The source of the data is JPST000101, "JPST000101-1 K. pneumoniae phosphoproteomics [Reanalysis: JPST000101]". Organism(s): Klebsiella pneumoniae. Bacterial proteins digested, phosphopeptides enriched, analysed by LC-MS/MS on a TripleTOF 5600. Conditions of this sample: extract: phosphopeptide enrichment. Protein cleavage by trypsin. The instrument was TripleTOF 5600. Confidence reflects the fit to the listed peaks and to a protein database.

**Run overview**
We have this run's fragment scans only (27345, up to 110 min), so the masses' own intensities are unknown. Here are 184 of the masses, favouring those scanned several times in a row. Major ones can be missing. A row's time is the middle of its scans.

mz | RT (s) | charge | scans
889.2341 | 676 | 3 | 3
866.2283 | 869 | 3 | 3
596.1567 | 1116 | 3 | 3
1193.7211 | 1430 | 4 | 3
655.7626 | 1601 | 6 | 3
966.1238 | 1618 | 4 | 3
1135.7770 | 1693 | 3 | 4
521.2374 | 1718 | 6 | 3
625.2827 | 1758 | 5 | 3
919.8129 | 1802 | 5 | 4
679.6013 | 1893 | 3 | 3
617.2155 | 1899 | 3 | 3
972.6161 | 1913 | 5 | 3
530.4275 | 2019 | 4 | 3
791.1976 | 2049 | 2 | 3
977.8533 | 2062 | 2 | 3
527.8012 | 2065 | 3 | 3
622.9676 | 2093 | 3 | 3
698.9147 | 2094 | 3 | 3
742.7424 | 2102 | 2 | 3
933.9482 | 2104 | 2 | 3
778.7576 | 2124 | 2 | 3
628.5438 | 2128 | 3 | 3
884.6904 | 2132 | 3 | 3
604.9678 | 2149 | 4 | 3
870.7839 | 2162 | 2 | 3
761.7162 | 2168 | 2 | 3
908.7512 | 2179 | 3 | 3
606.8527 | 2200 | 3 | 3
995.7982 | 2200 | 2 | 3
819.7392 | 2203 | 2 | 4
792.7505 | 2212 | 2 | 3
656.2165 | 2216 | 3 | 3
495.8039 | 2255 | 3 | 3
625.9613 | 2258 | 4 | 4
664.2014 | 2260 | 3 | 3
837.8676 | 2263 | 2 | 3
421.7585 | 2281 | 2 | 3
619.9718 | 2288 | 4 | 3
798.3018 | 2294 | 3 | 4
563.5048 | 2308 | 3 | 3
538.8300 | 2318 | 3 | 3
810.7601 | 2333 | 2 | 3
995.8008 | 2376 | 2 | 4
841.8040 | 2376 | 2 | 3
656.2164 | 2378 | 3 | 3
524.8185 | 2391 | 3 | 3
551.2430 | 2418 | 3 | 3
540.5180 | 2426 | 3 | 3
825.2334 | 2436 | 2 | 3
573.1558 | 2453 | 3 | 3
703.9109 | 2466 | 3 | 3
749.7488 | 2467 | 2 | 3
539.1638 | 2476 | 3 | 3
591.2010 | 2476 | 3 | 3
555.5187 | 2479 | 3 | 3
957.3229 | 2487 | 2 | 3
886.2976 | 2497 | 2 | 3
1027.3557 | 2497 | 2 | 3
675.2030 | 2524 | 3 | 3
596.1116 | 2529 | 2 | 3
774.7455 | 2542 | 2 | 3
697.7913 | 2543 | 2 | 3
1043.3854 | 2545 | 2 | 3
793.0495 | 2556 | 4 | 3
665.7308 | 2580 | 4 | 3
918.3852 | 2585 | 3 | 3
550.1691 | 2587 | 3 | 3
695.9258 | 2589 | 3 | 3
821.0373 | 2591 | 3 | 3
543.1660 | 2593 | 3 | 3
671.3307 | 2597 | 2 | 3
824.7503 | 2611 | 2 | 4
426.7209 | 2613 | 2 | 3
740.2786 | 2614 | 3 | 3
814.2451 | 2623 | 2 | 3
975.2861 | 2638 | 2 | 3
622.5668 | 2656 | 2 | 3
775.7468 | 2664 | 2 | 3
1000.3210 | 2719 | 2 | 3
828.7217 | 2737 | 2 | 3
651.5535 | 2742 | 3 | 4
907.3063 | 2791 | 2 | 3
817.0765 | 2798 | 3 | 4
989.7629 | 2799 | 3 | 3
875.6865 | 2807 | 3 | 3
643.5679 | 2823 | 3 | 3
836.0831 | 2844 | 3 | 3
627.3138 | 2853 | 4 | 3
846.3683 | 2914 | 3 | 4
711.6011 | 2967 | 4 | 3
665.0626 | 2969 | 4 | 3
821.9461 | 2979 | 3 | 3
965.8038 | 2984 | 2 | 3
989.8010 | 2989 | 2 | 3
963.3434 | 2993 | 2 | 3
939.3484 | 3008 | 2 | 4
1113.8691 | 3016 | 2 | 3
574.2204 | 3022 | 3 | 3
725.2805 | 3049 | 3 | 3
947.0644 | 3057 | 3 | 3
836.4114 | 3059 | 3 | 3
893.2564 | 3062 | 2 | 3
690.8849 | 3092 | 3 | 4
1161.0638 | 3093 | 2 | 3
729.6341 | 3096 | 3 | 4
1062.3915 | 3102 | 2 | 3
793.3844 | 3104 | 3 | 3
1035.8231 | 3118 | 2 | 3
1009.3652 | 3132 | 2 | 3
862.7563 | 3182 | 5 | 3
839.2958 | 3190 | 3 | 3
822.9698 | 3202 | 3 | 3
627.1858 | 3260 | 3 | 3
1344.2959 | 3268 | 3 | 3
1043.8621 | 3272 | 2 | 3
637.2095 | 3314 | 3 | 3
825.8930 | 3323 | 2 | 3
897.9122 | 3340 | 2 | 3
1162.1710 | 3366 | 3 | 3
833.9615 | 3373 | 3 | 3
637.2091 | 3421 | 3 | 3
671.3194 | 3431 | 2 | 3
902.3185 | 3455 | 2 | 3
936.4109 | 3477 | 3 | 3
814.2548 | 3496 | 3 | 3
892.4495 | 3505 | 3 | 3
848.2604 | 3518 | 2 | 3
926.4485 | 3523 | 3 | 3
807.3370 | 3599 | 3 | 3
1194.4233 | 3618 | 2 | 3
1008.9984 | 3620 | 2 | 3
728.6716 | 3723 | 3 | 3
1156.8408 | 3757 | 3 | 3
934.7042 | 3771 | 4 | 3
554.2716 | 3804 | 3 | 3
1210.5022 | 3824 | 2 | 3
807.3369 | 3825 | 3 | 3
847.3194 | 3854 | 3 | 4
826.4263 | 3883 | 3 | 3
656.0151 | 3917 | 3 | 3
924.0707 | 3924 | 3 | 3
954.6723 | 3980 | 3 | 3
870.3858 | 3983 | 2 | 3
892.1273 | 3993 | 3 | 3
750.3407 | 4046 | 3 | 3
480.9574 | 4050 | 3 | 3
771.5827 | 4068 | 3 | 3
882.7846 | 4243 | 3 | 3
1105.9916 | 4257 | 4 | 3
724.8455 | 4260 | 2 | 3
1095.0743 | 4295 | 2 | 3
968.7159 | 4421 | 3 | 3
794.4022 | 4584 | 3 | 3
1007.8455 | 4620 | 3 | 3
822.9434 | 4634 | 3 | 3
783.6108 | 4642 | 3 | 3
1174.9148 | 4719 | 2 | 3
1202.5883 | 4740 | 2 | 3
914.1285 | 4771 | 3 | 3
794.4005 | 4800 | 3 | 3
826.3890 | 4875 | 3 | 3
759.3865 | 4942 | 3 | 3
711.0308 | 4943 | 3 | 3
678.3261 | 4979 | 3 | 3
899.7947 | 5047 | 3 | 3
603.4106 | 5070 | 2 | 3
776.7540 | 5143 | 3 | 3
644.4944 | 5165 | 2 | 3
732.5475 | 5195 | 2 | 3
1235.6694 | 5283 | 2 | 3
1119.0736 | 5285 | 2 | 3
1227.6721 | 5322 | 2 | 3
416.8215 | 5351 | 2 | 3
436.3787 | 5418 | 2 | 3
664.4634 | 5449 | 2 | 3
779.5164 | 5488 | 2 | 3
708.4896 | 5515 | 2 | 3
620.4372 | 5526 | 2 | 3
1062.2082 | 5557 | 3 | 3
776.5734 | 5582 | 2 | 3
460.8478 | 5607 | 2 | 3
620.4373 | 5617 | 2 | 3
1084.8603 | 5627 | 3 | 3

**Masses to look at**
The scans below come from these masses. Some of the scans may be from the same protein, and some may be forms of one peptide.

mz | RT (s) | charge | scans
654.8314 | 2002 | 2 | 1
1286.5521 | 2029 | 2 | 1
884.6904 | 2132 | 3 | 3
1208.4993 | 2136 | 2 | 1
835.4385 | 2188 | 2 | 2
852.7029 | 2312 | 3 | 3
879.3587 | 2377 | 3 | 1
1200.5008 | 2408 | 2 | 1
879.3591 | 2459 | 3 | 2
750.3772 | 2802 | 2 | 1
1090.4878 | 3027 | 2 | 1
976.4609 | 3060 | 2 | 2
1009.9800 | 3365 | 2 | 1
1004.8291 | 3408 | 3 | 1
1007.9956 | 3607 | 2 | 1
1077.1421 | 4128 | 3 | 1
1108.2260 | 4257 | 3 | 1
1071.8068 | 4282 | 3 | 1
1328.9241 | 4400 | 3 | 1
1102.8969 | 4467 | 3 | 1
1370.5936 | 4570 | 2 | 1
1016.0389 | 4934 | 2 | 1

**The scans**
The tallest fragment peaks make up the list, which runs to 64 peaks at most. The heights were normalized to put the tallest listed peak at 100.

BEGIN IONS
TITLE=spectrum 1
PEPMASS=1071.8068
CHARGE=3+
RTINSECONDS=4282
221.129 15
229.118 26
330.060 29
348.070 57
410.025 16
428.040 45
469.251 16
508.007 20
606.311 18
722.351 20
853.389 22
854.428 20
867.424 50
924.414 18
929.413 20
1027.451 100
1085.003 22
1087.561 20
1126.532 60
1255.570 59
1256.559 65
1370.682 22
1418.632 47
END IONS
Peak annotations: 229.118 = b2+ | 469.251 = y3+ | 606.311 = y4+ | 722.351 = b7+ | 853.389 = b8+ | 867.424 = y6+ | 924.414 = b9+ | 1027.451 = y7+ | 1085.003 = b20-H2O++ | 1126.532 = y8+ | 1255.570 = y9+ | 1418.632 = y10+
Match: DLELGGHMASYQSSATFYEVC[+57.0215]FNHFFR [highly likely]
From: Pyruvate dehydrogenase E1 component (aceE, A6T4Q7)

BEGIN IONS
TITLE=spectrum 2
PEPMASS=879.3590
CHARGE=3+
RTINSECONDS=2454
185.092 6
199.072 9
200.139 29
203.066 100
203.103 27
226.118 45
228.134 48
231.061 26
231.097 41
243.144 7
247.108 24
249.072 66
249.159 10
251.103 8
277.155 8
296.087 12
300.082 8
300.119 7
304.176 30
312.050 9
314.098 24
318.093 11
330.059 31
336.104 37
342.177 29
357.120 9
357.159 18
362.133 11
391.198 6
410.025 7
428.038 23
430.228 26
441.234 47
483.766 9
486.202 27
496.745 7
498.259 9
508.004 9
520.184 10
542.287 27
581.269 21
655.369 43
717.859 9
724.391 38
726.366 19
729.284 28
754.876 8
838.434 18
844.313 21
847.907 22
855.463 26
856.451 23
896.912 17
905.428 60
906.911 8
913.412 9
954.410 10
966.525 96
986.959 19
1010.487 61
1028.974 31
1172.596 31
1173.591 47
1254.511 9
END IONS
Peak annotations: 231.061 = y2-H2O+ | 243.144 = int. GGK | 249.072 = y2+ | 304.176 = b2+ | 318.093 = y3-H2O+ | 336.104 = y3+ | 357.159 = int. PQM | 441.234 = b3+ | 483.766 = b9-H3PO4++ | 486.202 = int. PQME | 542.287 = b4+ | 655.369 = b5+ | 724.391 = b6-H3PO4+ | 726.366 = b13-H3PO4++ | 754.876 = b14-H3PO4++ | 838.434 = b8-H3PO4+ | 847.907 = b16-H3PO4++ | 905.428 = b17-H3PO4++ | 954.410 = b17++ | 966.525 = b9-H3PO4+ | 986.959 = b18-H3PO4++
Match: RFHTLS[+79.9663]GGKPQMEGADDYTESDD [almost certain]
From: Macrodomain Ori protein (yifE, A6TGF3)

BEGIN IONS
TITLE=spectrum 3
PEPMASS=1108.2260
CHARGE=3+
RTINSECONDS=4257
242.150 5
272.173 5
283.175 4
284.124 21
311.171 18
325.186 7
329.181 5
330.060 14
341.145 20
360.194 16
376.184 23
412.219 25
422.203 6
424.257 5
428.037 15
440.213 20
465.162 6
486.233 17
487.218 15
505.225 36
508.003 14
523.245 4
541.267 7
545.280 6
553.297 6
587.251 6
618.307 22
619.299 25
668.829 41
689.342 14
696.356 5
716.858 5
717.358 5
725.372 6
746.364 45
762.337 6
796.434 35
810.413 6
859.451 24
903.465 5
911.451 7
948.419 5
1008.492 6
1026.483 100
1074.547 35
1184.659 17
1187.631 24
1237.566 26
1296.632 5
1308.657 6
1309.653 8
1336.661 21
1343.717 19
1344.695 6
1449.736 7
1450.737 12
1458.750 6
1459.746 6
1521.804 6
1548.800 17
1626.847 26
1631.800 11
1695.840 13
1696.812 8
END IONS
Peak annotations: 242.150 = int. QL | 284.124 = int. PAD | 311.171 = int. PNV | 325.186 = int. PLN | 329.181 = int. LNT | 341.145 = int. PADG | 360.194 = int. LVM[+15.9949] | 376.184 = y3+ | 424.257 = int. PNVL | 440.213 = int. PADGV | 486.233 = b4+ | 487.218 = y4-H2O+ | 505.225 = y4+ | 553.297 = int. PADGVI | 618.307 = y5+ | 619.299 = b11++ | 668.829 = b12++ | 689.342 = y6+ | 696.356 = b6+ | 716.858 = b13-NH3++ | 717.358 = b13-NH3++ iso1 | 725.372 = b13++ | 746.364 = y7+ | 810.413 = b7+ | 859.451 = y8+ | 911.451 = b8+ | 1008.492 = b9-H2O+ | 1026.483 = b9+ | 1074.547 = y10+ | 1187.631 = y11+ | 1237.566 = b11+ | 1308.657 = b25-NH3++ | 1336.661 = b12+ | 1343.717 = y13+ | 1449.736 = b13+ | 1450.737 = b13+ iso1 | 1458.750 = y14+ | 1459.746 = y14+ iso1 | 1548.800 = b14+ | 1626.847 = y16+ | 1695.840 = b15+
Match: DDVRPLNTDPNVLVM[+15.9949]PADGVISQLGAIENDK with an M+1 precursor [highly likely]
From: Phosphatidylserine decarboxylase proenzyme (psd, A6TH77)

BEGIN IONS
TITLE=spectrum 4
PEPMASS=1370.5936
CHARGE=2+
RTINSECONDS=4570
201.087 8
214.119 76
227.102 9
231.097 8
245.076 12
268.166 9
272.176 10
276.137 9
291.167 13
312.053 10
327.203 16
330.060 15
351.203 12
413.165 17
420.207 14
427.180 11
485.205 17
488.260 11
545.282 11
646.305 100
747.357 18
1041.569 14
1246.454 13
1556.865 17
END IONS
Peak annotations: 272.176 = a2+ | 291.167 = y3+ | 413.165 = int. PEEG | 420.207 = y4+ | 646.305 = y6+ | 747.357 = y7+
Match: WLTEYFQQAEGDFFAC[+57.0215]TPEEGSK [about even]
From: Quinone-dependent D-lactate dehydrogenase (dld, A6TBL6), if the peptide is right

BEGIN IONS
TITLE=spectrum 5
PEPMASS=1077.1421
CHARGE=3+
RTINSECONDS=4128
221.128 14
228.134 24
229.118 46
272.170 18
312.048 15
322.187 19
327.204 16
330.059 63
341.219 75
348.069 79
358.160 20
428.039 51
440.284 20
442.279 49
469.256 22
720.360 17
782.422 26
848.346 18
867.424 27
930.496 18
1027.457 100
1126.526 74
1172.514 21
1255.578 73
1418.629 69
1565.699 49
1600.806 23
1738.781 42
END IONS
Compared with scan 1, this peptide measures about 16.01 Da heavier. Shared peaks include that scan's b2+, y3+, y6+, y8+, y9+ and y10+.
Peak annotations: 228.134 = int. LGG | 229.118 = b2+ | 322.187 = y2+ | 358.160 = b3+ | 469.256 = y3+ | 720.360 = y5+ | 867.424 = y6+ | 1027.457 = b10+ | 1126.526 = y8+ | 1172.514 = b11-H2O+ | 1255.578 = y9+ | 1418.629 = y10+ | 1565.699 = y11+
Match: DLELGGHM[+15.9949]ASYQSSATFYEVC[+57.0215]FNHFFR [highly likely]
From: Pyruvate dehydrogenase E1 component (aceE, A6T4Q7)

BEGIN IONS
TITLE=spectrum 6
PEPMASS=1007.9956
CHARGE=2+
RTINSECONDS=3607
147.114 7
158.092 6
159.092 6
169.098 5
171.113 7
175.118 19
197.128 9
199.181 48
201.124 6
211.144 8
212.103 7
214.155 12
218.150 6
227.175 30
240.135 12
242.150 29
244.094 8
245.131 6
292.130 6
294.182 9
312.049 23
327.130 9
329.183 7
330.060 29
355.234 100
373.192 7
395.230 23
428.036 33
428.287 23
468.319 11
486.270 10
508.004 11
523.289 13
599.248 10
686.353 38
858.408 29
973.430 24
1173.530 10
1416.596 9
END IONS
Peak annotations: 147.114 = y1+ | 199.181 = a2+ | 201.124 = int. TV | 214.155 = int. IQ-CO | 227.175 = b2+ | 242.150 = int. IQ | 244.094 = int. NE | 245.131 = int. LM | 292.130 = int. YQ | 294.182 = y2+ | 355.234 = b3+ | 373.192 = int. QLM | 395.230 = y3+ | 468.319 = b4+ | 523.289 = y4+ | 686.353 = y5+ | 858.408 = y7+ | 973.430 = y8+
Match: LIQLMNETVDGDYQTFK [almost certain]
From: Pyruvate dehydrogenase E1 component (aceE, A6T4Q7)

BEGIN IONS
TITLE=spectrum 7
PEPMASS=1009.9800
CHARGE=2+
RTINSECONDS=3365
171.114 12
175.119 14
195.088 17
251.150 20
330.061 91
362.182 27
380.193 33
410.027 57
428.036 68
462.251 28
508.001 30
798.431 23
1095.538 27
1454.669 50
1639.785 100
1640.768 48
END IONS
Peak annotations: 175.119 = y1+ | 195.088 = int. HG | 251.150 = int. LH | 362.182 = b3-H2O+ | 380.193 = b3+ | 462.251 = y4+ | 1095.538 = y9+ | 1454.669 = y12+ | 1639.785 = y14+
Match: ELHGQTEEVYLEEMVGR [highly likely]
From: lysine decarboxylase (cadA, B6ZN46)

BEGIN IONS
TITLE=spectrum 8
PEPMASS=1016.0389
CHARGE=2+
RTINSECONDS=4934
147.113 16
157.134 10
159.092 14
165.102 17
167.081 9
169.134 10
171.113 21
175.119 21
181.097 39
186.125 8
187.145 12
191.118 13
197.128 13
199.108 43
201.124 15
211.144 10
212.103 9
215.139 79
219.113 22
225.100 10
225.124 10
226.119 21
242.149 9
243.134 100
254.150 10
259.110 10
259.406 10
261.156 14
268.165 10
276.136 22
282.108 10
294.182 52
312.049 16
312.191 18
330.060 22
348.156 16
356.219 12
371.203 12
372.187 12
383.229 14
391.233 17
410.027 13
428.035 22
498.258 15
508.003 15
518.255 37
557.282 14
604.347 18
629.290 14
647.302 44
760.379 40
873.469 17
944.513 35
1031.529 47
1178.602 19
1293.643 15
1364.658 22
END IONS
Peak annotations: 147.113 = y1+ | 171.113 = int. PT-CO | 181.097 = int. PT-H2O | 199.108 = int. PT | 211.144 = int. LP | 215.139 = a2+ | 225.124 = b2-H2O+ | 243.134 = b2+ | 261.156 = y2+ | 294.182 = int. LPT-H2O | 312.191 = int. LPT | 356.219 = b3+ | 371.203 = y3-H2O+ | 372.187 = y3-NH3+ | 383.229 = int. PTLA | 498.258 = int. PTLAD | 518.255 = y4+ | 629.290 = y5-H2O+ | 647.302 = y5+ | 760.379 = y6+ | 873.469 = y7+ | 944.513 = y8+ | 1031.529 = y9+ | 1178.602 = y10+ | 1293.643 = y11+ | 1364.658 = y12+
Match: LELPTLADFSALLEEQNK [almost certain]
From: Pyruvate dehydrogenase E1 component (aceE, A6T4Q7)

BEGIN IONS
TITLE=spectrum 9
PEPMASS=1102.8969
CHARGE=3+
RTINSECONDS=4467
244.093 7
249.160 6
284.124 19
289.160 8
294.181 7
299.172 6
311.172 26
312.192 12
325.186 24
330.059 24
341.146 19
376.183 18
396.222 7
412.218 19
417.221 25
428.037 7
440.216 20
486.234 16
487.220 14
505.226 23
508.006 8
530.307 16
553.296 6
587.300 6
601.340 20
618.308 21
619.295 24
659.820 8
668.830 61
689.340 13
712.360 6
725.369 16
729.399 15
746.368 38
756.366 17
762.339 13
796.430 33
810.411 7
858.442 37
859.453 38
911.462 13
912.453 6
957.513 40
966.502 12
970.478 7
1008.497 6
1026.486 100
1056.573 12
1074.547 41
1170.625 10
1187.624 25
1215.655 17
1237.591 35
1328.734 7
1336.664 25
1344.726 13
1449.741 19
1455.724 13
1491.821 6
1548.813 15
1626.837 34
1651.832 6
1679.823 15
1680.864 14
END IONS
Peak annotations: 244.093 = int. EN | 284.124 = int. PAD | 299.172 = int. QLG | 311.172 = int. PNV | 325.186 = int. PLN | 341.146 = int. PADG | 376.183 = y3+ | 440.216 = int. PADGV | 486.234 = b4+ | 487.220 = y4-H2O+ | 505.226 = y4+ | 553.296 = int. PADGVI | 618.308 = y5+ | 619.295 = b11++ | 659.820 = b12-H2O++ | 668.830 = b12++ | 689.340 = y6+ | 725.369 = b13++ | 746.368 = y7+ | 810.411 = b7+ | 859.453 = y8+ | 911.462 = b8+ | 970.478 = y9-NH3+ | 1026.486 = b9+ | 1074.547 = y10+ | 1187.624 = y11+ | 1237.591 = b11+ | 1336.664 = b12+ | 1449.741 = b13+ | 1548.813 = b14+ | 1626.837 = y16+ | 1679.823 = b15+
Match: DDVRPLNTDPNVLVMPADGVISQLGAIENDK with an M+1 precursor [highly likely]
From: Phosphatidylserine decarboxylase proenzyme (psd, A6TH77)

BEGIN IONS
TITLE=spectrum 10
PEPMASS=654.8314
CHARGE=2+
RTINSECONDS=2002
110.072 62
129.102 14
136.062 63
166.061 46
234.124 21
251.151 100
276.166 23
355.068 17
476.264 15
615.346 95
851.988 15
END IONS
Peak annotations: 110.072 = Imm-H | 251.151 = b2+ | 276.166 = y2+ | 615.346 = y5+
Match: LHNDVDPIETR [highly likely]
From: Pyruvate dehydrogenase E1 component (aceE, A6T4Q7)

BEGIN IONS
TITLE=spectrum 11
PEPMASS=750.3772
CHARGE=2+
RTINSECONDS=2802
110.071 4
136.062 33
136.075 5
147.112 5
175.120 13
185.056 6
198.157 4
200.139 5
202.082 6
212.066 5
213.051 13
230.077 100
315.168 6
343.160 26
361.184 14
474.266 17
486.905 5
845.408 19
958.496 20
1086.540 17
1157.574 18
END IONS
Peak annotations: 175.120 = y1+ | 202.082 = a2+ | 212.066 = b2-H2O+ | 213.051 = b2-NH3+ | 230.077 = b2+ | 315.168 = a3+ | 343.160 = b3+ | 361.184 = y3+ | 474.266 = y4+ | 845.408 = y7+ | 958.496 = y8+ | 1086.540 = y9+ | 1157.574 = y10+
Match: DNIAQLNQEIGER [almost certain]
From: Aerobic respiration control sensor protein (arcB, A0A378B3K2)

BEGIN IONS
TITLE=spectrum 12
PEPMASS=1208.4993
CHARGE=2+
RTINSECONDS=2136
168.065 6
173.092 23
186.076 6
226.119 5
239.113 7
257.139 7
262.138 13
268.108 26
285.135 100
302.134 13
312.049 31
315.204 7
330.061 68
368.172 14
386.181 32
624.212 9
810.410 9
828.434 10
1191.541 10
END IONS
Peak annotations: 226.119 = int. PQ | 239.113 = int. HT | 257.139 = a2+ | 285.135 = b2+ | 368.172 = b3-H2O+ | 386.181 = b3+ | 810.410 = b8-H2O+ | 828.434 = b8+
Match: FHTLSGGKPQM[+15.9949]EGADDYTESDD [about even]
From: Macrodomain Ori protein (yifE, A6TGF3), if the peptide is right

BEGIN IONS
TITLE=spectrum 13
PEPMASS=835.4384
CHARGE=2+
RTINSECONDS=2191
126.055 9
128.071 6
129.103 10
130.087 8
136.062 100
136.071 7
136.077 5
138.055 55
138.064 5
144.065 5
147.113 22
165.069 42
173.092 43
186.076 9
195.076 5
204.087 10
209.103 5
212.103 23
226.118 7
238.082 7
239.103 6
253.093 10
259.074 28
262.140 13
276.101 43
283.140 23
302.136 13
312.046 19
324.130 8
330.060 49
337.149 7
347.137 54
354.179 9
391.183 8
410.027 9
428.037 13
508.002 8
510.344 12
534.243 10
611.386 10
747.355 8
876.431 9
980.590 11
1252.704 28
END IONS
Peak annotations: 129.103 = y1-H2O+ | 130.087 = y1-NH3+ | 147.113 = y1+ | 212.103 = b2-CH4SO+ | 259.074 = b2-NH3+ | 276.101 = b2+ | 283.140 = b3-CH4SO+ | 347.137 = b3+ | 354.179 = b4-CH4SO+ | 510.344 = y4+ | 611.386 = y5+ | 980.590 = y8+ | 1252.704 = y11+
Match: M[+15.9949]QAASGQLQQTHLLK [almost certain]
From: Large ribosomal subunit protein uL29 (rpmC, A6TEW4)

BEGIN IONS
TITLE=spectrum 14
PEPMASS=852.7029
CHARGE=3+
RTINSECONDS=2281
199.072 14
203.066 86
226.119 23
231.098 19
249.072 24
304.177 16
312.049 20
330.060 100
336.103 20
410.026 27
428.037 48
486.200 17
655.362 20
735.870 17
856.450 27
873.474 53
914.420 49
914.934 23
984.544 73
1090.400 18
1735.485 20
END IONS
Against scan 2, this peptide measures about 79.97 Da lighter. Recurring here: scan 2's b2+, b5+, y2+ and y3+. Moved by the same mass, divided by the ion's charge: scan 2's b17++ to 914.420.
Peak annotations: 249.072 = y2+ | 304.177 = b2+ | 336.103 = y3+ | 486.200 = int. PQME | 655.362 = b5+ | 856.450 = b8+ | 914.420 = b17++ | 984.544 = b9+
Match: RFHTLSGGKPQMEGADDYTESDD [highly likely]
From: Macrodomain Ori protein (yifE, A6TGF3)

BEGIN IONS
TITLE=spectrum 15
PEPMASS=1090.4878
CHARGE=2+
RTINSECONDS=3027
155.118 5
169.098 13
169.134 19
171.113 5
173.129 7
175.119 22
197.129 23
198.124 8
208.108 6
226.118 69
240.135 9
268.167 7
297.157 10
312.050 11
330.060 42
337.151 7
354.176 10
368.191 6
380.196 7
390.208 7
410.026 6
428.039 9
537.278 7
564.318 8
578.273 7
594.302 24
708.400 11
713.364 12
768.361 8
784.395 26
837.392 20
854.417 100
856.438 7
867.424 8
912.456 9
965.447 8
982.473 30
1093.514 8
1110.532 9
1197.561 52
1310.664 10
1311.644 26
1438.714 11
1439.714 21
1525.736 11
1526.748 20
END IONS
Peak annotations: 175.119 = y1+ | 198.124 = int. QP-CO | 226.118 = int. QP | 240.135 = b3-H2O+ | 354.176 = int. QQP | 390.208 = y3+ | 537.278 = y4+ | 594.302 = y5+ | 837.392 = y7-NH3+ | 854.417 = y7+ | 965.447 = y8-NH3+ | 982.473 = y8+ | 1093.514 = y9-NH3+ | 1110.532 = y9+ | 1197.561 = y10+ | 1310.664 = y11+ | 1438.714 = y13+ | 1525.736 = y14+
Match: GTVS[+79.9663]TESGALSQQPYGFNTR [about even] / GTVST[+79.9663]ESGALSQQPYGFNTR [less likely] / GT[+79.9663]VSTESGALSQQPYGFNTR [less likely]
From: Osmotically inducible protein C (osmC, A0ABD7NVA1)

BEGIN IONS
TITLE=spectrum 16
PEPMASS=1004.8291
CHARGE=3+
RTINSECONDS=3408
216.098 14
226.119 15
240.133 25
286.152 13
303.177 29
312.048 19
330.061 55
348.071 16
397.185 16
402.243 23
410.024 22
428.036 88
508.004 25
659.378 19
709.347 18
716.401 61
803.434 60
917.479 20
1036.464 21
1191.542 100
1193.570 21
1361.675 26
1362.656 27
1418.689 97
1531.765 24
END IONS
Peak annotations: 216.098 = int. GAS | 286.152 = y2-NH3+ | 303.177 = y2+ | 402.243 = y3+ | 659.378 = y6+ | 716.401 = y7+ | 803.434 = y8+ | 917.479 = y9+ | 1036.464 = b10-H2O+ | 1191.542 = y11+ | 1361.675 = y13+ | 1418.689 = y14+ | 1531.765 = y15+
Match: EPHSVIGSSC[+57.0215]IGASVIGGIC[+57.0215]NNSGGSLVQR [highly likely]
From: Quinone-dependent D-lactate dehydrogenase (dld, A6TBL6)

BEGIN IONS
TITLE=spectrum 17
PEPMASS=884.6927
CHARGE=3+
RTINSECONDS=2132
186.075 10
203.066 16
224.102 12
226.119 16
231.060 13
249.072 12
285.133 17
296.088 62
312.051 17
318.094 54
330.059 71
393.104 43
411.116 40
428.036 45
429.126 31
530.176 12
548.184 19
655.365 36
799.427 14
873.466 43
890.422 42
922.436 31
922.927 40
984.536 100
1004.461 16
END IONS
Relative to scan 14, this peptide measures about 95.97 Da heavier. Shared peaks include scan 14's b5+, b9+ and y2+.
Peak annotations: 231.060 = y2-H2O+ | 249.072 = y2+ | 318.094 = y3-H3PO4+ | 548.184 = y5-H3PO4+ | 655.365 = b5+ | 799.427 = b7+ | 922.436 = b17++ | 984.536 = b9+
Match: RFHTLSGGKPQM[+15.9949]EGADDYTES[+79.9663]DD [more likely than not] / RFHTLSGGKPQM[+15.9949]EGADDYT[+79.9663]ESDD [less likely] / RFHTLSGGKPQM[+15.9949]EGADDY[+79.9663]TESDD [less likely]
From: Macrodomain Ori protein (yifE, A6TGF3)

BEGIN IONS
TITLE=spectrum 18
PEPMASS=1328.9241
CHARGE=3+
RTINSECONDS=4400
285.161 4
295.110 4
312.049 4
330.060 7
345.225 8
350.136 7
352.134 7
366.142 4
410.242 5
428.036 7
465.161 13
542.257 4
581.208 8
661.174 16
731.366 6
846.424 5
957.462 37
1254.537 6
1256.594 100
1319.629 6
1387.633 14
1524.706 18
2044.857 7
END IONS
Peak annotations: 295.110 = b2+ | 345.225 = y3+ | 350.136 = int. YGE | 352.134 = b3+ | 731.366 = y7+ | 957.462 = y9+ | 1256.594 = y12+ | 1387.633 = y13+
Match: MYGEAQENVYYYITTLNENYHMPAMPEGAEEGIR with an M+1 precursor [more likely than not] / MYGEAQEN[+0.9840]VYYYITTLNENYHMPAMPEGAEEGIR [less likely] / MYGEAQENVYYYITTLN[+0.9840]ENYHMPAMPEGAEEGIR [less likely] / MYGEAQENVYYYITTLNEN[+0.9840]YHMPAMPEGAEEGIR [less likely]
From: Pyruvate dehydrogenase E1 component (aceE, A6T4Q7)

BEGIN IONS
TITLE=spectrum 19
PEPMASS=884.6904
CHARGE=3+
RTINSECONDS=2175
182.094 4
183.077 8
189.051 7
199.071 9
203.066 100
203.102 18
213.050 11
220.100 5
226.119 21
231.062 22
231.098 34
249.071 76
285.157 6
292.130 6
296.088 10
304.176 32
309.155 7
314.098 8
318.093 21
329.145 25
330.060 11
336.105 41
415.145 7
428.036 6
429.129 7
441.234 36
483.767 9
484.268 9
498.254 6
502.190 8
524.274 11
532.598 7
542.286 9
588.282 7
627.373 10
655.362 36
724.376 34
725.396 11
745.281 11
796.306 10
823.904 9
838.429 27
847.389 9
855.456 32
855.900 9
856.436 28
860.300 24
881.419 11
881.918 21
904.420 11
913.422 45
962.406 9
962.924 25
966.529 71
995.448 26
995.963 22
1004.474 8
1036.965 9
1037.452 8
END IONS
Relative to scan 2, this peptide measures about 15.99 Da heavier. Recurring here: that scan's b2+, b3+, b4+, b5+, y2+ and y3+. Moved by the same mass, divided by the ion's charge: scan 2's b17++ to 962.406.
Peak annotations: 203.066 = int. SD | 203.102 = int. TE-CO | 226.119 = int. PQ | 231.062 = y2-H2O+ | 231.098 = int. TE | 249.071 = y2+ | 304.176 = b2+ | 318.093 = y3-H2O+ | 336.105 = y3+ | 441.234 = b3+ | 483.767 = b9-H3PO4++ | 484.268 = b9-H3PO4++ iso1 | 524.274 = b4-H2O+ | 542.286 = b4+ | 627.373 = a5+ | 655.362 = b5+ | 724.376 = b6-H3PO4+ | 838.429 = b8-H3PO4+ | 847.389 = b15++ | 855.900 = b16-H3PO4++ | 913.422 = b17-H3PO4++ | 962.406 = b17++ | 966.529 = b9-H3PO4+
Match: RFHTLS[+79.9663]GGKPQM[+15.9949]EGADDYTESDD [highly likely]
From: Macrodomain Ori protein (yifE, A6TGF3)

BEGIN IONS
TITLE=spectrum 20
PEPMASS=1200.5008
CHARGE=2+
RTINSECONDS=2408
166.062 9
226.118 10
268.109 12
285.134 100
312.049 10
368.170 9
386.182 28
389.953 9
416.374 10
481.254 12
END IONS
Peak annotations: 226.118 = int. PQ | 285.134 = b2+ | 368.170 = b3-H2O+ | 386.182 = b3+ | 481.254 = b4-H2O+
Match: FHTLSGGKPQMEGADDYTESDD [about even]
From: Macrodomain Ori protein (yifE, A6TGF3), if the peptide is right

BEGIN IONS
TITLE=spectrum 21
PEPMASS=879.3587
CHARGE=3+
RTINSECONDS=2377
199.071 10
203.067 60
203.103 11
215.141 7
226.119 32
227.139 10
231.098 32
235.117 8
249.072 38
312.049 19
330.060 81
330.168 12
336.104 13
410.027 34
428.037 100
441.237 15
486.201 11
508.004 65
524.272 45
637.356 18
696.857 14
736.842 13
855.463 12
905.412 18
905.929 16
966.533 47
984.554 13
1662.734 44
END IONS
Same precursor as scan 2. A modification may sit on another residue here, which would move the fragments between the two sites. Recurring here: scan 2's b3+, y2+ and y3+.
Peak annotations: 249.072 = y2+ | 336.104 = y3+ | 441.237 = b3+ | 486.201 = int. PQME | 524.272 = b4-H3PO4+ | 637.356 = b5-H3PO4+ | 905.412 = b17-H3PO4++ | 966.533 = b9-H3PO4+
Match: RFHT[+79.9663]LSGGKPQMEGADDYTESDD [more likely than not] / RFHTLS[+79.9663]GGKPQMEGADDYTESDD [less likely]
From: Macrodomain Ori protein (yifE, A6TGF3)

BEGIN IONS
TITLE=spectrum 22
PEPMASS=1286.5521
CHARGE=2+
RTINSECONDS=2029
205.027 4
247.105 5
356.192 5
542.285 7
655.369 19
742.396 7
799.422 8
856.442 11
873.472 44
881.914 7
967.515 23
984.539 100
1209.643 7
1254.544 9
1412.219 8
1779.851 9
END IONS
Compared with scan 14, the neutral mass is about 16.00 Da heavier. The peaks in common include that scan's b5+, b8+ and b9+.
Peak annotations: 542.285 = b4+ | 655.369 = b5+ | 742.396 = b6+ | 799.422 = b7+ | 856.442 = b8+ | 967.515 = b9-NH3+ | 984.539 = b9+ | 1209.643 = b11+ | 1254.544 = precursor-CH4SO++ | 1779.851 = b17-CH4SO+
Match: RFHTLSGGKPQM[+15.9949]EGADDYTESDD [highly likely]
From: Macrodomain Ori protein (yifE, A6TGF3)

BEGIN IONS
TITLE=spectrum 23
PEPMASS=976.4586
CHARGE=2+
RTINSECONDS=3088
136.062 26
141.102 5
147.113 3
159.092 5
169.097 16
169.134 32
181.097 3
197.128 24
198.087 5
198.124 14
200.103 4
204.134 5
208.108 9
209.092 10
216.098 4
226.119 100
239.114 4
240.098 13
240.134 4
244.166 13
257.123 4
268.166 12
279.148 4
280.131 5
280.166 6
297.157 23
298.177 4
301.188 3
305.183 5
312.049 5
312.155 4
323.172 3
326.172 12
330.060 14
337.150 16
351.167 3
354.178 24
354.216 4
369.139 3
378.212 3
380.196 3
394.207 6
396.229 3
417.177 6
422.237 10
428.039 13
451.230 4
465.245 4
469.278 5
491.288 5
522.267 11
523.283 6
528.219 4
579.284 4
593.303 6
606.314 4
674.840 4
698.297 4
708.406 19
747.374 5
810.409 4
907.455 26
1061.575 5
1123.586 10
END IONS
Peak annotations: 147.113 = y1+ | 198.087 = b2-H2O+ | 204.134 = y2+ | 216.098 = b2+ | 301.188 = a3+ | 305.183 = y3+ | 312.155 = b3-NH3+ | 491.288 = y5+ | 606.314 = y6+ | 698.297 = b6-NH3+ | 810.409 = y8+ | 907.455 = y9+
Match: QSLEQEAMQPGFDSVTGK [highly likely]
From: Ethanolamine utilization protein EutQ (eutQ, A0A332HSQ8)

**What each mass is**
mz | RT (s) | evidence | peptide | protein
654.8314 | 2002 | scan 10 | LHNDVDPIETR | aceE
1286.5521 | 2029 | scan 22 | RFHTLSGGKPQM[+15.9949]EGADDYTESDD | yifE
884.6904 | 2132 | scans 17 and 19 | RFHTLS[+79.9663]GGKPQM[+15.9949]EGADDYTESDD | yifE
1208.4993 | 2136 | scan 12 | FHTLSGGKPQM[+15.9949]EGADDYTESDD (uncertain) | yifE, if the peptide is right
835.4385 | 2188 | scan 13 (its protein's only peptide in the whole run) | M[+15.9949]QAASGQLQQTHLLK | rpmC (rests on one peptide)
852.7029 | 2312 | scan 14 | RFHTLSGGKPQMEGADDYTESDD | yifE
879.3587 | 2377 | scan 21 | RFHT[+79.9663]LSGGKPQMEGADDYTESDD (site uncertain) | yifE
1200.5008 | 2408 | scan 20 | FHTLSGGKPQMEGADDYTESDD (uncertain) | yifE, if the peptide is right
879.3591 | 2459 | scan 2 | RFHTLS[+79.9663]GGKPQMEGADDYTESDD | yifE
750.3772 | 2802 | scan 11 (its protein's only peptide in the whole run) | DNIAQLNQEIGER | arcB (rests on one peptide)
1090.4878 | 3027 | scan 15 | GTVS[+79.9663]TESGALSQQPYGFNTR (site uncertain) | osmC
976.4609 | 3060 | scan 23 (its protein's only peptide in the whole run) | QSLEQEAMQPGFDSVTGK | eutQ (rests on one peptide)
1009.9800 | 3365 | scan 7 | ELHGQTEEVYLEEMVGR | cadA
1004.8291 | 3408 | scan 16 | EPHSVIGSSC[+57.0215]IGASVIGGIC[+57.0215]NNSGGSLVQR | dld
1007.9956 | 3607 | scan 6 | LIQLMNETVDGDYQTFK | aceE
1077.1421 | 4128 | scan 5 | DLELGGHM[+15.9949]ASYQSSATFYEVC[+57.0215]FNHFFR | aceE
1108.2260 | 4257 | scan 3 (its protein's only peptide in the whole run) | DDVRPLNTDPNVLVM[+15.9949]PADGVISQLGAIENDK with an M+1 precursor | psd (rests on one peptide)
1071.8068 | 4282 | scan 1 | DLELGGHMASYQSSATFYEVC[+57.0215]FNHFFR | aceE
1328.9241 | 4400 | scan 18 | MYGEAQENVYYYITTLNENYHMPAMPEGAEEGIR with an M+1 precursor (uncertain) | aceE
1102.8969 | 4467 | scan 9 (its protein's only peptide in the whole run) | DDVRPLNTDPNVLVMPADGVISQLGAIENDK with an M+1 precursor | psd (rests on one peptide)
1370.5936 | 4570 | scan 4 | WLTEYFQQAEGDFFAC[+57.0215]TPEEGSK (uncertain) | dld, if the peptide is right
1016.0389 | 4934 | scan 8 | LELPTLADFSALLEEQNK | aceE

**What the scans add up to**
- Scans 1, 5, 6, 8, 10 and 18: 5 peptides of Pyruvate dehydrogenase E1 component (aceE, A6T4Q7). These scans cover residues 5-15, 101-127, 311-327, 474-491 and 678-711 of its 887 residues.